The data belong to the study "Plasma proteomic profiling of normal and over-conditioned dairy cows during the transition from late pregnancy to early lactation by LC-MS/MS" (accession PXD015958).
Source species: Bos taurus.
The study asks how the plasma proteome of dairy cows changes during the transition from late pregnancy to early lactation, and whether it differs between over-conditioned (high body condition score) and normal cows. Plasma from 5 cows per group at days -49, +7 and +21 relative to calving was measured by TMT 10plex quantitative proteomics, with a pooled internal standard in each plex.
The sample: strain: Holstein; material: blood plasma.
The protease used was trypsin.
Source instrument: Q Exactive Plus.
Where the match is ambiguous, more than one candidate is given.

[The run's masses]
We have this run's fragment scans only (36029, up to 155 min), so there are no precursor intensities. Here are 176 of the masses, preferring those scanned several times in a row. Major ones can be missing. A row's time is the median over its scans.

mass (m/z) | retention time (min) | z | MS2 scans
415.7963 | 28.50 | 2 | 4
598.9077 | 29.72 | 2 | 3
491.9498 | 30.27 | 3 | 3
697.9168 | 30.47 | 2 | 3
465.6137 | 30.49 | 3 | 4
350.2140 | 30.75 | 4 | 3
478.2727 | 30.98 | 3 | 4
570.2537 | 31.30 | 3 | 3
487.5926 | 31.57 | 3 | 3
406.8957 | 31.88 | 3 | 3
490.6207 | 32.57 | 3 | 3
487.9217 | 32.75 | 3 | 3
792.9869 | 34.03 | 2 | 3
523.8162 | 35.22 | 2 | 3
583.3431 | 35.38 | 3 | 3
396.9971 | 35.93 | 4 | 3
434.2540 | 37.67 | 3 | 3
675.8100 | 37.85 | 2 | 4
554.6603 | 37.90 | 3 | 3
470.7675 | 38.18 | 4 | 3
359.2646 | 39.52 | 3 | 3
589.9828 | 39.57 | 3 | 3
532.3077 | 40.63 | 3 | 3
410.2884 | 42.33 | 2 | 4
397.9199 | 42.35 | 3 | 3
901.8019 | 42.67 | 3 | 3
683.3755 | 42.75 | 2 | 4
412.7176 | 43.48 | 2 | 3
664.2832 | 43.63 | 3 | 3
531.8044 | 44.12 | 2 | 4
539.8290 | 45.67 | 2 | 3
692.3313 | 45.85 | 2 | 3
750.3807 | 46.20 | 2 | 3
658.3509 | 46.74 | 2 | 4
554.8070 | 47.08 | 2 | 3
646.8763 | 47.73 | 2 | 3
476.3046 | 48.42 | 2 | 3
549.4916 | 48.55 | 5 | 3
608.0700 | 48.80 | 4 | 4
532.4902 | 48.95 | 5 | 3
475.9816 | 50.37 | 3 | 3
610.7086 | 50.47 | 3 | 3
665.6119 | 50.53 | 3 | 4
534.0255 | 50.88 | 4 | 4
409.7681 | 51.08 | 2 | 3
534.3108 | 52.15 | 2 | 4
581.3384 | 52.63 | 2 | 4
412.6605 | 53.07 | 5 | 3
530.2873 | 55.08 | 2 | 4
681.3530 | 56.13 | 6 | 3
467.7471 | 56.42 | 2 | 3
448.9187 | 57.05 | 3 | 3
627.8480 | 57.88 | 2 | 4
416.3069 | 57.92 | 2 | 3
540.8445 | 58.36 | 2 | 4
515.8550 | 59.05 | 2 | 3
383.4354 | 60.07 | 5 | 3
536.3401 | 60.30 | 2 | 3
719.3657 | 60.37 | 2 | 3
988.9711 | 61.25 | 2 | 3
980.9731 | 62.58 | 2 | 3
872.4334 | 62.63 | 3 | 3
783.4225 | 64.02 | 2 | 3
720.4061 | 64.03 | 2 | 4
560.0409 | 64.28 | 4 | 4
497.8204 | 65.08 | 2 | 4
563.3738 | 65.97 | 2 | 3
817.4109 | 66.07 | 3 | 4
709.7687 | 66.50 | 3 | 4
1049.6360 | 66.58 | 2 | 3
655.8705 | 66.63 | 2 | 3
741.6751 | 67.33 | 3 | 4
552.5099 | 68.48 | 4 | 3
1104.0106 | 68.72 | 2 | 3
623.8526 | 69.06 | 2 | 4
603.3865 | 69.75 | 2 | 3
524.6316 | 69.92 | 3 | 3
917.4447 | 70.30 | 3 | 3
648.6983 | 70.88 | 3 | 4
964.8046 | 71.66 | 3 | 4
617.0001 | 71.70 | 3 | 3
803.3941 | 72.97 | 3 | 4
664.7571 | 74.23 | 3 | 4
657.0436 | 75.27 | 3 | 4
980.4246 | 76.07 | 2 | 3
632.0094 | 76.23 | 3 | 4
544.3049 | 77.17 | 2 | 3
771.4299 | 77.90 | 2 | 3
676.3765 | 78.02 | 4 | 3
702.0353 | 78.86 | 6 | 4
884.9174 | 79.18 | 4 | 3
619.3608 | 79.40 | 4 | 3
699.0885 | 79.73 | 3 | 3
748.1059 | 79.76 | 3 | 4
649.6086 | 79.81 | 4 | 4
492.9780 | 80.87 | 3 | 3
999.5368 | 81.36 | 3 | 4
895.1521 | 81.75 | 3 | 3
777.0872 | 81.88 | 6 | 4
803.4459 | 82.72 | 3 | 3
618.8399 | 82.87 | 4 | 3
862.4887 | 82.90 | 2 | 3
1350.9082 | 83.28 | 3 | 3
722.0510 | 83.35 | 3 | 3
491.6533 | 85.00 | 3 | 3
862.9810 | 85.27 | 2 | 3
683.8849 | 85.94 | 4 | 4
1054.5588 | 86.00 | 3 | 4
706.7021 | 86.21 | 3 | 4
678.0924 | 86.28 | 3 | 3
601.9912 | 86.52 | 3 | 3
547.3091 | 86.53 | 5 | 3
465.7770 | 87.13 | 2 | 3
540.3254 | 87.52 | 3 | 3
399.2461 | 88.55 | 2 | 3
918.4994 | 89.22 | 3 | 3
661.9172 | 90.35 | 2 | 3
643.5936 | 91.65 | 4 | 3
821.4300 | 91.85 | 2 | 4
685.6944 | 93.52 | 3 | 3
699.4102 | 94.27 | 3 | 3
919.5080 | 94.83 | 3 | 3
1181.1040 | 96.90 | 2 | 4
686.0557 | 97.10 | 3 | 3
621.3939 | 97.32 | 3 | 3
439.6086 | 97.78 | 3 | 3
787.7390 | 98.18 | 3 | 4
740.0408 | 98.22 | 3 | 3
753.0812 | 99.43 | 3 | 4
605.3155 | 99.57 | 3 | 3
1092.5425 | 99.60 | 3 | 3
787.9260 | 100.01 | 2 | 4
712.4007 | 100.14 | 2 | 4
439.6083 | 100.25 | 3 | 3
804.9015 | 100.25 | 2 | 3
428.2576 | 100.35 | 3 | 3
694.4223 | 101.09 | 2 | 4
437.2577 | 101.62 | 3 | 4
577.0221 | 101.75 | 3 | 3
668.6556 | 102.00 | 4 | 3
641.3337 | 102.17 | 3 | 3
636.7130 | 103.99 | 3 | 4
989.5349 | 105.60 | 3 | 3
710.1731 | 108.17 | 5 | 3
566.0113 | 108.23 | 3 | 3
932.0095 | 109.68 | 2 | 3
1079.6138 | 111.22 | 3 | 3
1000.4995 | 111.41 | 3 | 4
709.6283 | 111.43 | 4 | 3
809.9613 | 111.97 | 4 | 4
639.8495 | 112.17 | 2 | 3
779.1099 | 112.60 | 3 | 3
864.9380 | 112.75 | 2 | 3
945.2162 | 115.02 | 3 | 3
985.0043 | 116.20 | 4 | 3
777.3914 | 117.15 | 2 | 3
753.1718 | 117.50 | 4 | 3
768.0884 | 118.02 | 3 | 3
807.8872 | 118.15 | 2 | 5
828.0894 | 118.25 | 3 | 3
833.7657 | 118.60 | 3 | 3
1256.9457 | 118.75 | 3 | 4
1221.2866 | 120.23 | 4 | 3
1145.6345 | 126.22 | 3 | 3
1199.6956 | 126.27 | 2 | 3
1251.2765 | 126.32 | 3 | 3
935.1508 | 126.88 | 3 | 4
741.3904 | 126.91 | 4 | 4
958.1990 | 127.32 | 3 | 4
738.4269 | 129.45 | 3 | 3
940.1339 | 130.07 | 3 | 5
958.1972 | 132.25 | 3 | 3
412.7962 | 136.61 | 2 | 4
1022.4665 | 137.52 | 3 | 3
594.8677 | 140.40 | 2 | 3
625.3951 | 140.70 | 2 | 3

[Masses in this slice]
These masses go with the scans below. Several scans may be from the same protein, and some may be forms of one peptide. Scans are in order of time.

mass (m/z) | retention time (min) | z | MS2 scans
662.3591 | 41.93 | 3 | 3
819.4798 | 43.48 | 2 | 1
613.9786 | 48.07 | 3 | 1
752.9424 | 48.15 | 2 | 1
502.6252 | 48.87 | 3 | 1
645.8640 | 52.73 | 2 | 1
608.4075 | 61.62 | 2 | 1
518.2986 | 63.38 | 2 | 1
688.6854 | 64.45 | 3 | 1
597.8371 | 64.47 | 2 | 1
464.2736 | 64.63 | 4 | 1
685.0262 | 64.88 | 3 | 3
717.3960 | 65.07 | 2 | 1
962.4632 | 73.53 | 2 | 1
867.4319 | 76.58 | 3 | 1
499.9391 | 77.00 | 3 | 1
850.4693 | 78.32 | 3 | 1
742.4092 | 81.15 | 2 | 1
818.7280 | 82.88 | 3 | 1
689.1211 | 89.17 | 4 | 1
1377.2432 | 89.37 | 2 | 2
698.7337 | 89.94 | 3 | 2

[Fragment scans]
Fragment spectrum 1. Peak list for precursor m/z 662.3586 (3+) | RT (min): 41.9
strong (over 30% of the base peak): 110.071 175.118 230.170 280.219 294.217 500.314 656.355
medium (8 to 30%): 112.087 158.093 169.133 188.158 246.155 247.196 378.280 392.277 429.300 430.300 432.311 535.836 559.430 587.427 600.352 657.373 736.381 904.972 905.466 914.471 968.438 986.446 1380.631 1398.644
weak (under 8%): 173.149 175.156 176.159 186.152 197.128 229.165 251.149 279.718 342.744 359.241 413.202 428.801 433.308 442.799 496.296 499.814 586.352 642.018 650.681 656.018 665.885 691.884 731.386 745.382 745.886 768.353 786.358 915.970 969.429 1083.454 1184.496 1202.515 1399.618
First choice: [TMT6plex]-K[TMT6plex]PVTDAENC[Carbamidomethyl]H[Oxidation]LAR
Confidence: 70%
Also possible: n/a
Annotated peaks: imm. H at 110.071, imm. R-NH3 at 112.087, y1-NH3 at 158.093, internal-PV-CO at 169.133, y1 at 175.118, internal-PV at 197.128, tag ion at 230.170, y2 at 246.155, b1 2+ at 294.217, b2 2+ at 342.744, y3 at 359.241, b3 2+ at 392.277, internal-PVTD at 413.202, b4 2+ at 442.799, b5 2+ at 500.314, b6 2+ at 535.836, a1 at 559.430, b1 at 587.427, b7 2+ at 600.352, parent-H2O 3+ at 656.355, b8 2+ at 657.373, y6 at 786.358, y8-H2O at 968.438, y8-NH3 at 969.429, y8 at 986.446, y9-H2O at 1083.454, y10-H2O at 1184.496, y10 at 1202.515, y12-H2O at 1380.631, y12 at 1398.644

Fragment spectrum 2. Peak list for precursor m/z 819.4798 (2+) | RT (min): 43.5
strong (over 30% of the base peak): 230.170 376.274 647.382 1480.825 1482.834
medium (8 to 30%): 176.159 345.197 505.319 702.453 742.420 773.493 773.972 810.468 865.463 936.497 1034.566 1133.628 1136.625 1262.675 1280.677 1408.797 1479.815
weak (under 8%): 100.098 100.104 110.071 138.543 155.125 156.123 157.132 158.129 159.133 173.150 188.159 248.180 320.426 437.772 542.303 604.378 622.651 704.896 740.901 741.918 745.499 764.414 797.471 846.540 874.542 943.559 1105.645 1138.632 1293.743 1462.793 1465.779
First choice: [TMT6plex]-DK[TMT6plex]ATC[Carbamidomethyl]VEK[TMT6plex]
Confidence: 99%
Also possible: n/a
Annotated peaks: tag ion at 230.170, b1 at 345.197, y1 at 376.274, b4 2+ at 437.772, y2 at 505.319, y3 at 604.378, y7 2+ at 647.382, b2 at 702.453, a3 at 745.499, y4 at 764.414, b3 at 773.493, parent-H2O 2+ at 810.468, a4 at 846.540, y5 at 865.463, b4 at 874.542, y6 at 936.497, b5 at 1034.566, a6 at 1105.645, b6 at 1133.628, b7 at 1262.675, y7 at 1293.743

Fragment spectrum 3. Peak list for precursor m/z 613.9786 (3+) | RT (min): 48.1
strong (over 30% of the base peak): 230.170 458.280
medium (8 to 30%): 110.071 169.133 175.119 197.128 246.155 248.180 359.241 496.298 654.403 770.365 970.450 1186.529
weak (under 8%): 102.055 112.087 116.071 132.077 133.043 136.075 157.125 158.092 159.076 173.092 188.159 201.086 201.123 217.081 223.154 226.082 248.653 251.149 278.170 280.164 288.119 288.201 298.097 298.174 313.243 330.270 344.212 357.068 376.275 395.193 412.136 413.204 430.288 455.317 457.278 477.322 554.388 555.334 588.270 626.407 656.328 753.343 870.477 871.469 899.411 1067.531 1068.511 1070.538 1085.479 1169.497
First choice: [TMT6plex]-K[Succinyl]PVTDAENC[Carbamidomethyl]HLAR
Confidence: 90%
Also possible: n/a
Annotated peaks: imm. E at 102.055, imm. H at 110.071, imm. R-NH3 at 112.087, imm. C(cam) at 133.043, y1-NH3 at 158.092, internal-PV-CO at 169.133, internal-AE-CO at 173.092, y1 at 175.119, internal-PV at 197.128, internal-AE at 201.086, internal-VT at 201.123, internal-TD at 217.081, internal-HL-CO at 223.154, tag ion at 230.170, y2 at 246.155, y4 2+ at 248.653, internal-HL at 251.149, b2 2+ at 278.170, internal-PVT-H2O at 280.164, internal-TDA at 288.119, internal-C[Carbamidomethyl]H at 298.097, internal-PVT at 298.174, y3 at 359.241, internal-NC[Carbamidomethyl]H at 412.136, internal-PVTD at 413.204, a1 at 430.288, b1 at 458.280, y4 at 496.298, b2 at 555.334, a3 at 626.407, b3 at 654.403, y5 at 656.328, y6-NH3 at 753.343, y6 at 770.365, b5 at 870.477, y7 at 899.411, y8 at 970.450, y9 at 1085.479, y10-NH3 at 1169.497, y10 at 1186.529

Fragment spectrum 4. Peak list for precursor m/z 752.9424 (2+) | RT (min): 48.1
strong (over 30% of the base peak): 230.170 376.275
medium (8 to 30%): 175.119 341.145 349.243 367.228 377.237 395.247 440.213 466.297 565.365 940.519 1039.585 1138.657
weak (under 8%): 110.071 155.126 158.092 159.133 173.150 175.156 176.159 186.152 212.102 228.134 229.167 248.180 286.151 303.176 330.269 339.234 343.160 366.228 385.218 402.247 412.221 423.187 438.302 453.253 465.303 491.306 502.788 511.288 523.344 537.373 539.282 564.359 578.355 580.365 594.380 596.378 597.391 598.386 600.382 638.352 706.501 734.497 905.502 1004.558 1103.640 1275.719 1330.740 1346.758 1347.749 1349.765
First choice: [TMT6plex]-HVVPNEVVVQR
Confidence: 99%
Also possible: n/a
Annotated peaks: imm. H at 110.071, y1-NH3 at 158.092, y1 at 175.119, tag ion at 230.170, y2-NH3 at 286.151, y2 at 303.176, a1 at 339.234, internal-PNE at 341.145, internal-NEV at 343.160, b1 at 367.228, y3-NH3 at 385.218, y3 at 402.247, a2 at 438.302, internal-VPNE at 440.213, b6 2+ at 453.253, b2 at 466.297, b7 2+ at 502.788, y9-H2O 2+ at 511.288, a3 at 537.373, internal-PNEVV at 539.282, b3 at 565.365, y5 at 600.382, internal-PNEVVV at 638.352, b6 at 905.502, y8 at 940.519, y9 at 1039.585, b8 at 1103.640, y10 at 1138.657

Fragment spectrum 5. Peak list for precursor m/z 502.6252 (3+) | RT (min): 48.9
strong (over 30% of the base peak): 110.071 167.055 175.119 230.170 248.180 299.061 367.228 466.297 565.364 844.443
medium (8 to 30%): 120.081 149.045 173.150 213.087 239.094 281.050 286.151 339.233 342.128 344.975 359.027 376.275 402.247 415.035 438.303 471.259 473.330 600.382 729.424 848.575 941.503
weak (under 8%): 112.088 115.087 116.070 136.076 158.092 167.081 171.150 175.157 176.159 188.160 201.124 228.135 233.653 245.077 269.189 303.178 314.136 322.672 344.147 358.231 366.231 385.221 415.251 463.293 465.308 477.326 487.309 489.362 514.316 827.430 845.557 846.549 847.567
First choice: none found

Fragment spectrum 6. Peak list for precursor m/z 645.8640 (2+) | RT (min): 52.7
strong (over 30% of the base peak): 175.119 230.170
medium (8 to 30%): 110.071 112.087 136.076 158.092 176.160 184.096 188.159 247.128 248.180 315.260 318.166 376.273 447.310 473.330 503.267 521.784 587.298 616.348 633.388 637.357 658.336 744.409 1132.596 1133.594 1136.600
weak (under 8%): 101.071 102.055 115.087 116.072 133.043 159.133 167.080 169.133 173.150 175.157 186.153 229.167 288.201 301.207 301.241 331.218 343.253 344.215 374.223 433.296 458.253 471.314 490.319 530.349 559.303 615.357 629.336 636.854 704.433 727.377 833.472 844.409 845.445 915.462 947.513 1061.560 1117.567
First choice: [TMT6plex]-NNEAWAK[TMT6plex]
Confidence: 99%
Also possible: n/a
Annotated peaks: imm. E at 102.055, tag ion at 230.170, b1 at 344.215, y1 at 376.273, y2 at 447.310, b2 at 458.253, a3 at 559.303, b3 at 587.298, y3 at 633.388, parent-H2O 2+ at 636.854, parent-NH3 2+ at 637.357, b4 at 658.336, y4 at 704.433, y5 at 833.472, b5 at 844.409, b6 at 915.462, y6 at 947.513

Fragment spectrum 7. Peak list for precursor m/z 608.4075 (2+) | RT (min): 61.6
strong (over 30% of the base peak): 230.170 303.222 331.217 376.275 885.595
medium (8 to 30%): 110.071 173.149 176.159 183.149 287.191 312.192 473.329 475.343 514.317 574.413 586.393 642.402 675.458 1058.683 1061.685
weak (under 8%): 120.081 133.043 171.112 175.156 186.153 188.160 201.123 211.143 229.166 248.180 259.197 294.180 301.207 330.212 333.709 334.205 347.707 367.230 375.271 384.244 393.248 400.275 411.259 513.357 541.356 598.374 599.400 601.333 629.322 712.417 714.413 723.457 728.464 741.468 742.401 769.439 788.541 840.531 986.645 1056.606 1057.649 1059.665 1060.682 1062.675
First choice: [TMT6plex]-TPITVVK[TMT6plex]
Confidence: 99%
Also possible: n/a
Annotated peaks: internal-PI-CO at 183.149, internal-TV at 201.123, internal-PI at 211.143, tag ion at 230.170, internal-PIT-H2O at 294.180, a1 at 303.222, internal-PIT at 312.192, b1 at 331.217, y1 at 376.275, a2 at 400.275, internal-PITV at 411.259, y2 at 475.343, a3 at 513.357, b3 at 541.356, y3 at 574.413, parent-H2O 2+ at 599.400, b4 at 642.402, y4 at 675.458, b5-H2O at 723.457, b5 at 741.468, y5 at 788.541, b6 at 840.531, y6 at 885.595

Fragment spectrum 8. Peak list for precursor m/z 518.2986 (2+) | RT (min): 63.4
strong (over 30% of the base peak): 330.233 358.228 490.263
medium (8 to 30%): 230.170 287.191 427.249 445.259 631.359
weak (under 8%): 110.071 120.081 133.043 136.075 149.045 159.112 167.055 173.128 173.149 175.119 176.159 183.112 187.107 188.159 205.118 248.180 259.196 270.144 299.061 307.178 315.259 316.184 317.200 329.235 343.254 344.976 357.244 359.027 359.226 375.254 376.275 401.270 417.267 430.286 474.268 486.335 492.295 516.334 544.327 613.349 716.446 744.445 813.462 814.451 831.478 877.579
First choice: [TMT6plex]-SQVSLSVS
Confidence: 99%
Also possible: n/a
Annotated peaks: y2-H2O at 187.107, y2 at 205.118, tag ion at 230.170, b1 at 317.200, a2 at 417.267, b2-H2O at 427.249, b2 at 445.259, a3 at 516.334, b3 at 544.327, b4-H2O at 613.349, b4 at 631.359, a5 at 716.446, b5 at 744.445, b6-H2O at 813.462, b6-NH3 at 814.451, b6 at 831.478

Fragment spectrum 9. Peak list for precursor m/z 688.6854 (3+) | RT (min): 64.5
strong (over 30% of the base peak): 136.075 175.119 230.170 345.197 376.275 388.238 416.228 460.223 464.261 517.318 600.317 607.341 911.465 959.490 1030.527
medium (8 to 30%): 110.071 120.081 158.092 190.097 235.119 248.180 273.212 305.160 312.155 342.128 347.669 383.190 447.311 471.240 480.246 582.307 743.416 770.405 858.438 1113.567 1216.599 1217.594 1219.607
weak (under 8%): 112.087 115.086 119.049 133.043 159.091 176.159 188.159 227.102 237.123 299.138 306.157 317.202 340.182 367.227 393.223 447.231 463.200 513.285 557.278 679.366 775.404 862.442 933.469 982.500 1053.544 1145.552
First choice: [TMT6plex]-SVTPEDTATYYC[Carbamidomethyl]AK[TMT6plex]
Confidence: 99%
Also possible: n/a
Annotated peaks: imm. C(cam) at 133.043, imm. Y at 136.075, tag ion at 230.170, b1 at 317.202, internal-PED at 342.128, y1 at 376.275, y2 at 447.311, b3 at 517.318, y3 at 607.341, b5 at 743.416, y4 at 770.405, b6 at 858.438, y5 at 933.469, b7 at 959.490, b8 at 1030.527, b9-H2O at 1113.567

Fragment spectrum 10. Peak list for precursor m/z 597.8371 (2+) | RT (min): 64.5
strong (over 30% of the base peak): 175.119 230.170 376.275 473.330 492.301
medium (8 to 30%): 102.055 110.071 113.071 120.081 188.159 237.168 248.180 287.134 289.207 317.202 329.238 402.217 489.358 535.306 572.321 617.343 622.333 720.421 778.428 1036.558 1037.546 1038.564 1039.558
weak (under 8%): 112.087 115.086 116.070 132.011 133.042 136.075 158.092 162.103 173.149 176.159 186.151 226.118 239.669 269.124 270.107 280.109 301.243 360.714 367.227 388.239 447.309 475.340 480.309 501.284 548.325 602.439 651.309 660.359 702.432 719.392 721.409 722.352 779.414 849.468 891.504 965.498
First choice: [TMT6plex]-SAFSVGLER
Confidence: 99%
Also possible: n/a
Annotated peaks: imm. E at 102.055, imm. R-NH3 at 112.087, imm. F at 120.081, y1-NH3 at 158.092, y1 at 175.119, tag ion at 230.170, y2-NH3 at 287.134, a1 at 289.207, b1 at 317.202, b2 at 388.239, b3 at 535.306, b4 at 622.333, y6 at 660.359, b5 at 721.409, b6 at 778.428, b7 at 891.504

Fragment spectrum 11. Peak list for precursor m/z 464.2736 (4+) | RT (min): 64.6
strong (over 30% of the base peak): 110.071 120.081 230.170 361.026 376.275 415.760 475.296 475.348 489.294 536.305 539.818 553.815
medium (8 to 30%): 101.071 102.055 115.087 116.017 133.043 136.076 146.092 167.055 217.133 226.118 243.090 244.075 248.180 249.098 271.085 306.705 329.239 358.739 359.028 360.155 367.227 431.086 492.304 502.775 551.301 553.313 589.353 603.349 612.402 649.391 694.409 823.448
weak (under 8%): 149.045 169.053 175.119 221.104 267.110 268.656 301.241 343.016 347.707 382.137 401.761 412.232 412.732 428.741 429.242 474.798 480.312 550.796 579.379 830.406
First choice: [TMT6plex]-K[TMT6plex]ENFEVLC[Carbamidomethyl]K[TMT6plex]
Confidence: 99%
Also possible: n/a
Annotated peaks: imm. E at 102.055, imm. F at 120.081, imm. C(cam) at 133.043, tag ion at 230.170, y2 2+ at 268.656, b2 2+ at 358.739, y1 at 376.275, b3 2+ at 415.760, b4 2+ at 489.294, y2 at 536.305, b5 2+ at 553.815, b6 2+ at 603.349, y3 at 649.391

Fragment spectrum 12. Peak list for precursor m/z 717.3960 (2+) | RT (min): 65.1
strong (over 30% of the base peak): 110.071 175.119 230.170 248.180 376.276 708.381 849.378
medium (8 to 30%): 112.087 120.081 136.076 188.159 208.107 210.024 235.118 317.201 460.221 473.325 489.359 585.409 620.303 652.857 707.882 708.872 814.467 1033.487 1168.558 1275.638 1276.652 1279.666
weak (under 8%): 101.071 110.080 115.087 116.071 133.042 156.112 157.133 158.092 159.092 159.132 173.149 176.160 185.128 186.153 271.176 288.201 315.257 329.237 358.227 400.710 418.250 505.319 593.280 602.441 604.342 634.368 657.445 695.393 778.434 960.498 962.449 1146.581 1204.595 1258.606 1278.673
First choice: [TMT6plex]-STSDNDIALLR
Confidence: 99%
Also possible: n/a
Annotated peaks: imm. R-NH3 at 112.087, y1-NH3 at 158.092, y1 at 175.119, tag ion at 230.170, y2-NH3 at 271.176, y2 at 288.201, b1 at 317.201, b2 at 418.250, y5 at 585.409, b4 at 620.303, parent-H2O 2+ at 708.381, parent-NH3 2+ at 708.872, y7 at 814.467, b6 at 849.378, b7 at 962.449, b8 at 1033.487, b9 at 1146.581

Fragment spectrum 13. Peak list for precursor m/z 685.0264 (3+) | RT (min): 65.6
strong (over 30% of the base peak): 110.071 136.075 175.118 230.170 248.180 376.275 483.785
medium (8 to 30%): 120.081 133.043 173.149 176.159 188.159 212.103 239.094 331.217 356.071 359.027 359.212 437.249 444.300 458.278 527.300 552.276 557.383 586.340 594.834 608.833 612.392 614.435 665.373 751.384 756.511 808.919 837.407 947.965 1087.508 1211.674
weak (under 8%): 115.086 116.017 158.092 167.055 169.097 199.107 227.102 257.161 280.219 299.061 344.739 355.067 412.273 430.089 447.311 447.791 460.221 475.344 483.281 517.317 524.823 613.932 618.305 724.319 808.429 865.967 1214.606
First choice: [TMT6plex]-K[TMT6plex]TYDSYLGDDYVR
Confidence: 99%
Also possible: n/a
Annotated peaks: imm. Y at 136.075, y1-NH3 at 158.092, y1 at 175.118, tag ion at 230.170, y2-NH3 at 257.161, b2 2+ at 344.739, y3 at 437.249, b4 2+ at 483.785, b5 2+ at 527.300, y4 at 552.276, b6 2+ at 608.833, b7 2+ at 665.373, y6 at 724.319, b10 2+ at 808.919, y7 at 837.407, y9 at 1087.508

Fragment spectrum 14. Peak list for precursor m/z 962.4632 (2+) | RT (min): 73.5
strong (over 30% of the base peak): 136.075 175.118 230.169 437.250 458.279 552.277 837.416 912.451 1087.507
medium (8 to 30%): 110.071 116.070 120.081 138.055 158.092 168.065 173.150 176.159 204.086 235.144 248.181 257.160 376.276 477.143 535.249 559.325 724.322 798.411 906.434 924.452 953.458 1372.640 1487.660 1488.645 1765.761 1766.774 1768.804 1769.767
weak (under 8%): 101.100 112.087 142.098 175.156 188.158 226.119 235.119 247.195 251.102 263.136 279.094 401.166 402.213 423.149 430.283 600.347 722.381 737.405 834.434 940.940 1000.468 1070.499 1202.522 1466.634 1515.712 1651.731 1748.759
Relative to scan 13, this peptide measures about 129.15 Da lighter. Recurring here: scan 13's y1, y3, y4 and y6.
First choice: [TMT6plex]-K[Succinyl]TYDSYLGDDYVR
Confidence: 90%
Also possible: n/a
Annotated peaks: imm. R-NH3 at 112.087, imm. Y at 136.075, y1-NH3 at 158.092, y1 at 175.118, tag ion at 230.169, internal-YV-CO at 235.144, internal-SY at 251.102, y2-NH3 at 257.160, internal-YV at 263.136, internal-YD at 279.094, internal-LGDD at 401.166, a1 at 430.283, y3 at 437.250, b1 at 458.279, y4-NH3 at 535.249, y4 at 552.277, b2 at 559.325, b3 at 722.381, y6 at 724.322, b4 at 837.416, b5-H2O at 906.434, b5 at 924.452, parent-H2O 2+ at 953.458, y8 at 1000.468, b6 at 1087.507, y10 at 1202.522, b9 at 1372.640, y12 at 1466.634, b10 at 1487.660

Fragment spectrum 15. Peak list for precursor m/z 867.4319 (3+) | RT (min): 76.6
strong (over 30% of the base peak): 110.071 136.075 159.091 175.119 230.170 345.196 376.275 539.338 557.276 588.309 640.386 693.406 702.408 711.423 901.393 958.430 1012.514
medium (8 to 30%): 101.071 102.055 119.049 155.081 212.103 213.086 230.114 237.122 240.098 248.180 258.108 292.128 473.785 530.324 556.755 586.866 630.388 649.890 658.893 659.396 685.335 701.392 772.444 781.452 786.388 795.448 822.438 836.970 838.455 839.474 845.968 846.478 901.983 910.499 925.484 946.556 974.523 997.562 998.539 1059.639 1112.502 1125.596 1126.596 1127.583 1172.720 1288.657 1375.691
First choice: [TMT6plex]-DPDQTDGPGLSYLSSHIANVER
Confidence: 99%
Also possible: n/a
Annotated peaks: imm. Q at 101.071, imm. E at 102.055, imm. H at 110.071, imm. Y at 136.075, y1 at 175.119, internal-GPG at 212.103, tag ion at 230.170, b1 at 345.196, b3 at 557.276, y5 at 588.309, b4 at 685.335, y6 at 701.392, b5 at 786.388, y7 at 838.455, y8 at 925.484, b7 at 958.430, y9 at 1012.514, b9 at 1112.502, y10 at 1125.596, y10 M+1 at 1126.596, y11 at 1288.657, y12 at 1375.691

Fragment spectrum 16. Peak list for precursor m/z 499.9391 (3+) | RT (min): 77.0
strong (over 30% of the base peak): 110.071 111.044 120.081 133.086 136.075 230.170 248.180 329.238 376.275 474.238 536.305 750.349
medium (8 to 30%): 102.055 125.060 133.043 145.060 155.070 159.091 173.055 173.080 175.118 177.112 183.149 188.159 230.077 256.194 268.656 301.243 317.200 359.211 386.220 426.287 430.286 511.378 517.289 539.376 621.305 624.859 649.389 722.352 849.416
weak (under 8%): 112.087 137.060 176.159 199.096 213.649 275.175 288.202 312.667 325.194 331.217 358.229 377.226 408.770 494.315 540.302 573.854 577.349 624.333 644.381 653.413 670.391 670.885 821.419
Compared with scan 11, this peptide measures about 356.27 Da lighter. The peaks in common include that scan's y1, y2, y2 2+ and y3.
First choice: [TMT6plex]-EN[Deamidated]FEVLC[Carbamidomethyl]K[TMT6plex]
Confidence: 99%
Also possible: n/a
Annotated peaks: imm. E at 102.055, imm. F at 120.081, imm. C(cam) at 133.043, tag ion at 230.170, y2 2+ at 268.656, a1 at 331.217, b1 at 359.211, y1 at 376.275, b2 at 474.238, y2 at 536.305, b3 at 621.305, y3 at 649.389, a4 at 722.352, b4 at 750.349, a5 at 821.419, b5 at 849.416

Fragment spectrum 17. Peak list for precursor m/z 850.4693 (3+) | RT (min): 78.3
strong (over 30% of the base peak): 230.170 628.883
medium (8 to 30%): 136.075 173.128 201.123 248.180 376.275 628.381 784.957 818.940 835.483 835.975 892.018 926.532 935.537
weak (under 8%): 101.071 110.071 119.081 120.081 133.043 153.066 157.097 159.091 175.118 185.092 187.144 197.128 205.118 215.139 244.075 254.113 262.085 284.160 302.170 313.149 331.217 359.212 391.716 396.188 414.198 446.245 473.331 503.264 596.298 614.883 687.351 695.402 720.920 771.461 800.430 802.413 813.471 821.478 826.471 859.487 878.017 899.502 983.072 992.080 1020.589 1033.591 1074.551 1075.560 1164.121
First choice: [TMT6plex]-ESGPSLVK[TMT6plex]PSQTLSLTC[Carbamidomethyl]TVS
Confidence: 99%
Also possible: n/a
Annotated peaks: imm. Q at 101.071, imm. C(cam) at 133.043, internal-PS-CO at 157.097, internal-SL-CO at 173.128, internal-PS at 185.092, internal-TL-CO at 187.144, internal-TL-H2O at 197.128, internal-SL at 201.123, y2 at 205.118, internal-TL at 215.139, tag ion at 230.170, internal-TC[Carbamidomethyl]-H2O at 244.075, internal-TC[Carbamidomethyl] at 262.085, internal-TLS-H2O at 284.160, internal-TLS at 302.170, internal-PSQ at 313.149, a1 at 331.217, b1 at 359.212, internal-PSQT at 414.198, b2 at 446.245, b3 at 503.264, b8 2+ at 628.883, b5 at 687.351, b10 2+ at 720.920, b11 2+ at 784.957, b6 at 800.430, b12-H2O 2+ at 826.471, b12 2+ at 835.483, b13 2+ at 892.018, b7 at 899.502, b14-H2O 2+ at 926.532, b14 2+ at 935.537, b15-H2O 2+ at 983.072, b15 2+ at 992.080, b16-H2O 2+ at 1033.591

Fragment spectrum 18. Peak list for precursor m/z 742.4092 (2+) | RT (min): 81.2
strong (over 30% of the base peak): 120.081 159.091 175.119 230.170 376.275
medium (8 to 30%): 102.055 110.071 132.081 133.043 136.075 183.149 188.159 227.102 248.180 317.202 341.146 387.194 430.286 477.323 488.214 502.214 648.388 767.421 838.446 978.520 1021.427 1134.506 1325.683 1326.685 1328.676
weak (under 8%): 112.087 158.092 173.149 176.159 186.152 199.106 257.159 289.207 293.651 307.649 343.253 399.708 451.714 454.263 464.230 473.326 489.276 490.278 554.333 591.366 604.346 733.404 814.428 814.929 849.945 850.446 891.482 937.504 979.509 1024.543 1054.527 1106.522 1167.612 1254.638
First choice: [TMT6plex]-SLSSYAVSWVR
Confidence: 99%
Also possible: n/a
Annotated peaks: imm. R-NH3 at 112.087, imm. Y at 136.075, y1-NH3 at 158.092, imm. W at 159.091, y1 at 175.119, tag ion at 230.170, y2-NH3 at 257.159, a1 at 289.207, b1 at 317.202, b2 at 430.286, b4 at 604.346, parent-H2O 2+ at 733.404, b5 at 767.421, b6 at 838.446, b7 at 937.504, b8 at 1024.543, y9 at 1054.527, y10 at 1167.612

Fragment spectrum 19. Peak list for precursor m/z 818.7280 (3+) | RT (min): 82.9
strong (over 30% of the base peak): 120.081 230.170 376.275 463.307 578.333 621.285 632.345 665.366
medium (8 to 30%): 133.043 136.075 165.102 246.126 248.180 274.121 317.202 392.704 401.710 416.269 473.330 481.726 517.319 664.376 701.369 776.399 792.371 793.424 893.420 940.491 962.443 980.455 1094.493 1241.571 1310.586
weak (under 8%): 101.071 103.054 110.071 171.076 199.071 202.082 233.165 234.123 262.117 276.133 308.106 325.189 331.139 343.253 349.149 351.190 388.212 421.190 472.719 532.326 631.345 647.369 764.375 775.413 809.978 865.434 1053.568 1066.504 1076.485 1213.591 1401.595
First choice: [TMT6plex]-SVTDC[Carbamidomethyl]TSNFC[Carbamidomethyl]LFQSN[Deamidated]SK[TMT6plex]
Confidence: 99%
Also possible: n/a
Annotated peaks: imm. Q at 101.071, imm. F at 120.081, imm. C(cam) at 133.043, internal-SN at 202.082, tag ion at 230.170, internal-NF-CO at 234.123, internal-C[Carbamidomethyl]L-CO at 246.126, internal-NF at 262.117, internal-C[Carbamidomethyl]L at 274.121, internal-FQ at 276.133, internal-FC[Carbamidomethyl] at 308.106, b1 at 317.202, internal-SNF-H2O at 331.139, internal-SNF at 349.149, y1 at 376.275, y5-H2O 2+ at 388.212, b2 at 416.269, internal-FC[Carbamidomethyl]L at 421.190, y2 at 463.307, b3 at 517.319, y3 at 578.333, b4 at 632.345, y4 at 665.366, a5 at 764.375, y5-H2O at 775.413, y5-NH3 at 776.399, b5 at 792.371, y5 at 793.424, b6 at 893.420, y6 at 940.491, b7-H2O at 962.443, b7 at 980.455, y7 at 1053.568, a8 at 1066.504, b8-H2O at 1076.485, b8 at 1094.493, b9 at 1241.571, b10 at 1401.595

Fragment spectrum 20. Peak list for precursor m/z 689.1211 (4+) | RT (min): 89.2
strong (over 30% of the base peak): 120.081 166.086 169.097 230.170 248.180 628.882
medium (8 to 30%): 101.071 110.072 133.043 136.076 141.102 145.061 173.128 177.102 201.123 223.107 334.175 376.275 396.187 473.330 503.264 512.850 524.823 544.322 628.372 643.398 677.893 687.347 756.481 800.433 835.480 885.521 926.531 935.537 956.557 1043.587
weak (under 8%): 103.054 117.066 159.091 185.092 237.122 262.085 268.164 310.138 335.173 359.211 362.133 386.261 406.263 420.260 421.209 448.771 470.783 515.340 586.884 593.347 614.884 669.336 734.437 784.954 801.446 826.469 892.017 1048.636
Relative to scan 17, the neutral mass is about 204.07 Da heavier. Shared peaks include scan 17's b3, b5, b6, b8 2+, b11 2+, b12 2+, b13 2+ and b14 2+.
First choice: [TMT6plex]-ESGPSLVK[TMT6plex]PSQTLSLTC[Carbamidomethyl]TVSGF
Confidence: 90%
Also possible: n/a
Annotated peaks: imm. Q at 101.071, imm. F at 120.081, imm. C(cam) at 133.043, y1 at 166.086, y2 at 223.107, tag ion at 230.170, y3 at 310.138, b1 at 359.211, b3 at 503.264, b8 2+ at 628.882, b5-H2O at 669.336, b5 at 687.347, b11 2+ at 784.954, b6 at 800.433, b12-H2O 2+ at 826.469, b12 2+ at 835.480, b13 2+ at 892.017, b14-H2O 2+ at 926.531, b14 2+ at 935.537

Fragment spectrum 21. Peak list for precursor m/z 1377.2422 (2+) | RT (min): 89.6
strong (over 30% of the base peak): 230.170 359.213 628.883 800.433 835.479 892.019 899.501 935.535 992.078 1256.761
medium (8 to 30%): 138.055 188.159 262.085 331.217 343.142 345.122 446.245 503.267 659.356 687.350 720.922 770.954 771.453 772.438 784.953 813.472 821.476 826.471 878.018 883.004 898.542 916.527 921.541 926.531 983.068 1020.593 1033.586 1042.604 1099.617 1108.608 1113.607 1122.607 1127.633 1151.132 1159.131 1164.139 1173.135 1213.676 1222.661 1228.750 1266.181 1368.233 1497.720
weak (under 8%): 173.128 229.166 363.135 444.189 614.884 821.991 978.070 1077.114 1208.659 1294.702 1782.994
The same neutral mass as scan 20, in a different charge state and at about the same time. Recurring here: scan 20's b1, b3, b5, b6, b11 2+, b12 2+, b13 2+ and b14 2+.
First choice: [TMT6plex]-ESGPSLVK[TMT6plex]PSQTLSLTC[Carbamidomethyl]TVSGF
Confidence: 99%
Also possible: n/a
Annotated peaks: tag ion at 230.170, internal-TC[Carbamidomethyl] at 262.085, a1 at 331.217, internal-TC[Carbamidomethyl]T-H2O at 345.122, b1 at 359.213, internal-TC[Carbamidomethyl]T at 363.135, b2 at 446.245, b3 at 503.267, a5 at 659.356, b5 at 687.350, a6 at 772.438, b11 2+ at 784.953, b6 at 800.433, b12-H2O 2+ at 826.471, b12 2+ at 835.479, b13 2+ at 892.019, b7 at 899.501, b14-H2O 2+ at 926.531, b14 2+ at 935.535, b15-H2O 2+ at 983.068, b15 2+ at 992.078, b16-H2O 2+ at 1033.586, b16 2+ at 1042.604, b17-H2O 2+ at 1113.607, b17 2+ at 1122.607, b18-H2O 2+ at 1164.139, b18 2+ at 1173.135, b19-H2O 2+ at 1213.676, b8 at 1256.761, b20 2+ at 1266.181, b21 2+ at 1294.702, parent-H2O 2+ at 1368.233, y14 at 1497.720

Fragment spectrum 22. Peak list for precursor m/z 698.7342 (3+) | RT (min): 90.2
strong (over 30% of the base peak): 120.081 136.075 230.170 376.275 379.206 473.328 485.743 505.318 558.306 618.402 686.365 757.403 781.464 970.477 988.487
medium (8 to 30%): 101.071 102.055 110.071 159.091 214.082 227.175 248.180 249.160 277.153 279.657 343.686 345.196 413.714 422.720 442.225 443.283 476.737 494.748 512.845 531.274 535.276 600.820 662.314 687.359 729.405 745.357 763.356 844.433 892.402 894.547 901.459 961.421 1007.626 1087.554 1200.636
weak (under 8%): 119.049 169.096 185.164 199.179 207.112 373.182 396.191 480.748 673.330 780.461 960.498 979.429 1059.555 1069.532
First choice: [TMT6plex]-NVDQASGSVLLYLEK[TMT6plex]
Confidence: 99%
Also possible: n/a
Annotated peaks: imm. Q at 101.071, imm. E at 102.055, imm. Y at 136.075, internal-LL-CO at 199.179, internal-LL at 227.175, tag ion at 230.170, internal-LY-CO at 249.160, internal-LY at 277.153, y1 at 376.275, b2 at 443.283, y2 at 505.318, b3 at 558.306, y3 at 618.402, b4 at 686.365, a5 at 729.405, b5 at 757.403, y4 at 781.464, b6 at 844.433, y5 at 894.547, b7 at 901.459, a8 at 960.498, b8-H2O at 970.477, b8 at 988.487, y6 at 1007.626, a9 at 1059.555, b9 at 1087.554, b10 at 1200.636

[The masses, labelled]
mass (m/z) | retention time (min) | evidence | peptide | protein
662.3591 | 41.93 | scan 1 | [TMT6plex]-K[TMT6plex]PVTDAENC[Carbamidomethyl]H[Oxidation]LAR (uncertain) | TF, if the peptide is right
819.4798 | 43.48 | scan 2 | [TMT6plex]-DK[TMT6plex]ATC[Carbamidomethyl]VEK[TMT6plex] | TF
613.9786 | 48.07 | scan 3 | [TMT6plex]-K[Succinyl]PVTDAENC[Carbamidomethyl]HLAR | TF
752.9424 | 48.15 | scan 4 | [TMT6plex]-HVVPNEVVVQR | GSN
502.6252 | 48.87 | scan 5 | unknown | -
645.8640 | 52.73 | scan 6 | [TMT6plex]-NNEAWAK[TMT6plex] | TF
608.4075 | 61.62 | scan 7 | [TMT6plex]-TPITVVK[TMT6plex] | GSN
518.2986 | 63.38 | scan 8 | [TMT6plex]-SQVSLSVS | Ig-like domain-containing protein (G3N188)
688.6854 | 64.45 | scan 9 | [TMT6plex]-SVTPEDTATYYC[Carbamidomethyl]AK[TMT6plex] | Ig-like domain-containing protein (G3N188)
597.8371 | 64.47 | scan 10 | [TMT6plex]-SAFSVGLER | ADIPOQ
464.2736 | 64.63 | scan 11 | [TMT6plex]-K[TMT6plex]ENFEVLC[Carbamidomethyl]K[TMT6plex] | TF
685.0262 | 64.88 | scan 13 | [TMT6plex]-K[TMT6plex]TYDSYLGDDYVR | TF
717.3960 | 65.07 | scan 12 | [TMT6plex]-STSDNDIALLR | PROC
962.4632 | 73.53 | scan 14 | [TMT6plex]-K[Succinyl]TYDSYLGDDYVR | TF
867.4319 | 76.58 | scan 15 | [TMT6plex]-DPDQTDGPGLSYLSSHIANVER | GSN
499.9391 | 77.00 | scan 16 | [TMT6plex]-EN[Deamidated]FEVLC[Carbamidomethyl]K[TMT6plex] | TF
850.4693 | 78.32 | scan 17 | [TMT6plex]-ESGPSLVK[TMT6plex]PSQTLSLTC[Carbamidomethyl]TVS | Ig-like domain-containing protein (G3N188)
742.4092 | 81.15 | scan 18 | [TMT6plex]-SLSSYAVSWVR | Ig-like domain-containing protein (G3N188)
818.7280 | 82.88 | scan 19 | [TMT6plex]-SVTDC[Carbamidomethyl]TSNFC[Carbamidomethyl]LFQSN[Deamidated]SK[TMT6plex] | TF
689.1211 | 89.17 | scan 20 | [TMT6plex]-ESGPSLVK[TMT6plex]PSQTLSLTC[Carbamidomethyl]TVSGF | Ig-like domain-containing protein (G3N188)
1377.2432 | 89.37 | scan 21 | [TMT6plex]-ESGPSLVK[TMT6plex]PSQTLSLTC[Carbamidomethyl]TVSGF | Ig-like domain-containing protein (G3N188)
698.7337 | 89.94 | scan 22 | [TMT6plex]-NVDQASGSVLLYLEK[TMT6plex] | ADIPOQ

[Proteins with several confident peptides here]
- Scans 2, 3, 6, 11, 13, 14, 16 and 19: 7 peptides of Serotransferrin (TF, Q29443). These scans cover residues 572-578, 582-590, 595-607, 618-625, 637-653 and 670-682 of its 704 residues. Scan 1 may belong here too.
- Scans 4, 7 and 15: 3 peptides of Gelsolin (GSN, Q3SX14). These scans cover residues 127-137, 347-368 and 691-697 of its 731 residues.
- Scans 8, 9, 17, 18, 20 and 21: 5 peptides of Ig-like domain-containing protein (LOC104968484, G3N188). These scans cover residues 25-57 and 95-116 of its 216 residues.
- Scans 10 and 22: 2 peptides of Adiponectin (ADIPOQ, Q3Y5Z3). These scans cover residues 108-116 and 188-202 of its 240 residues.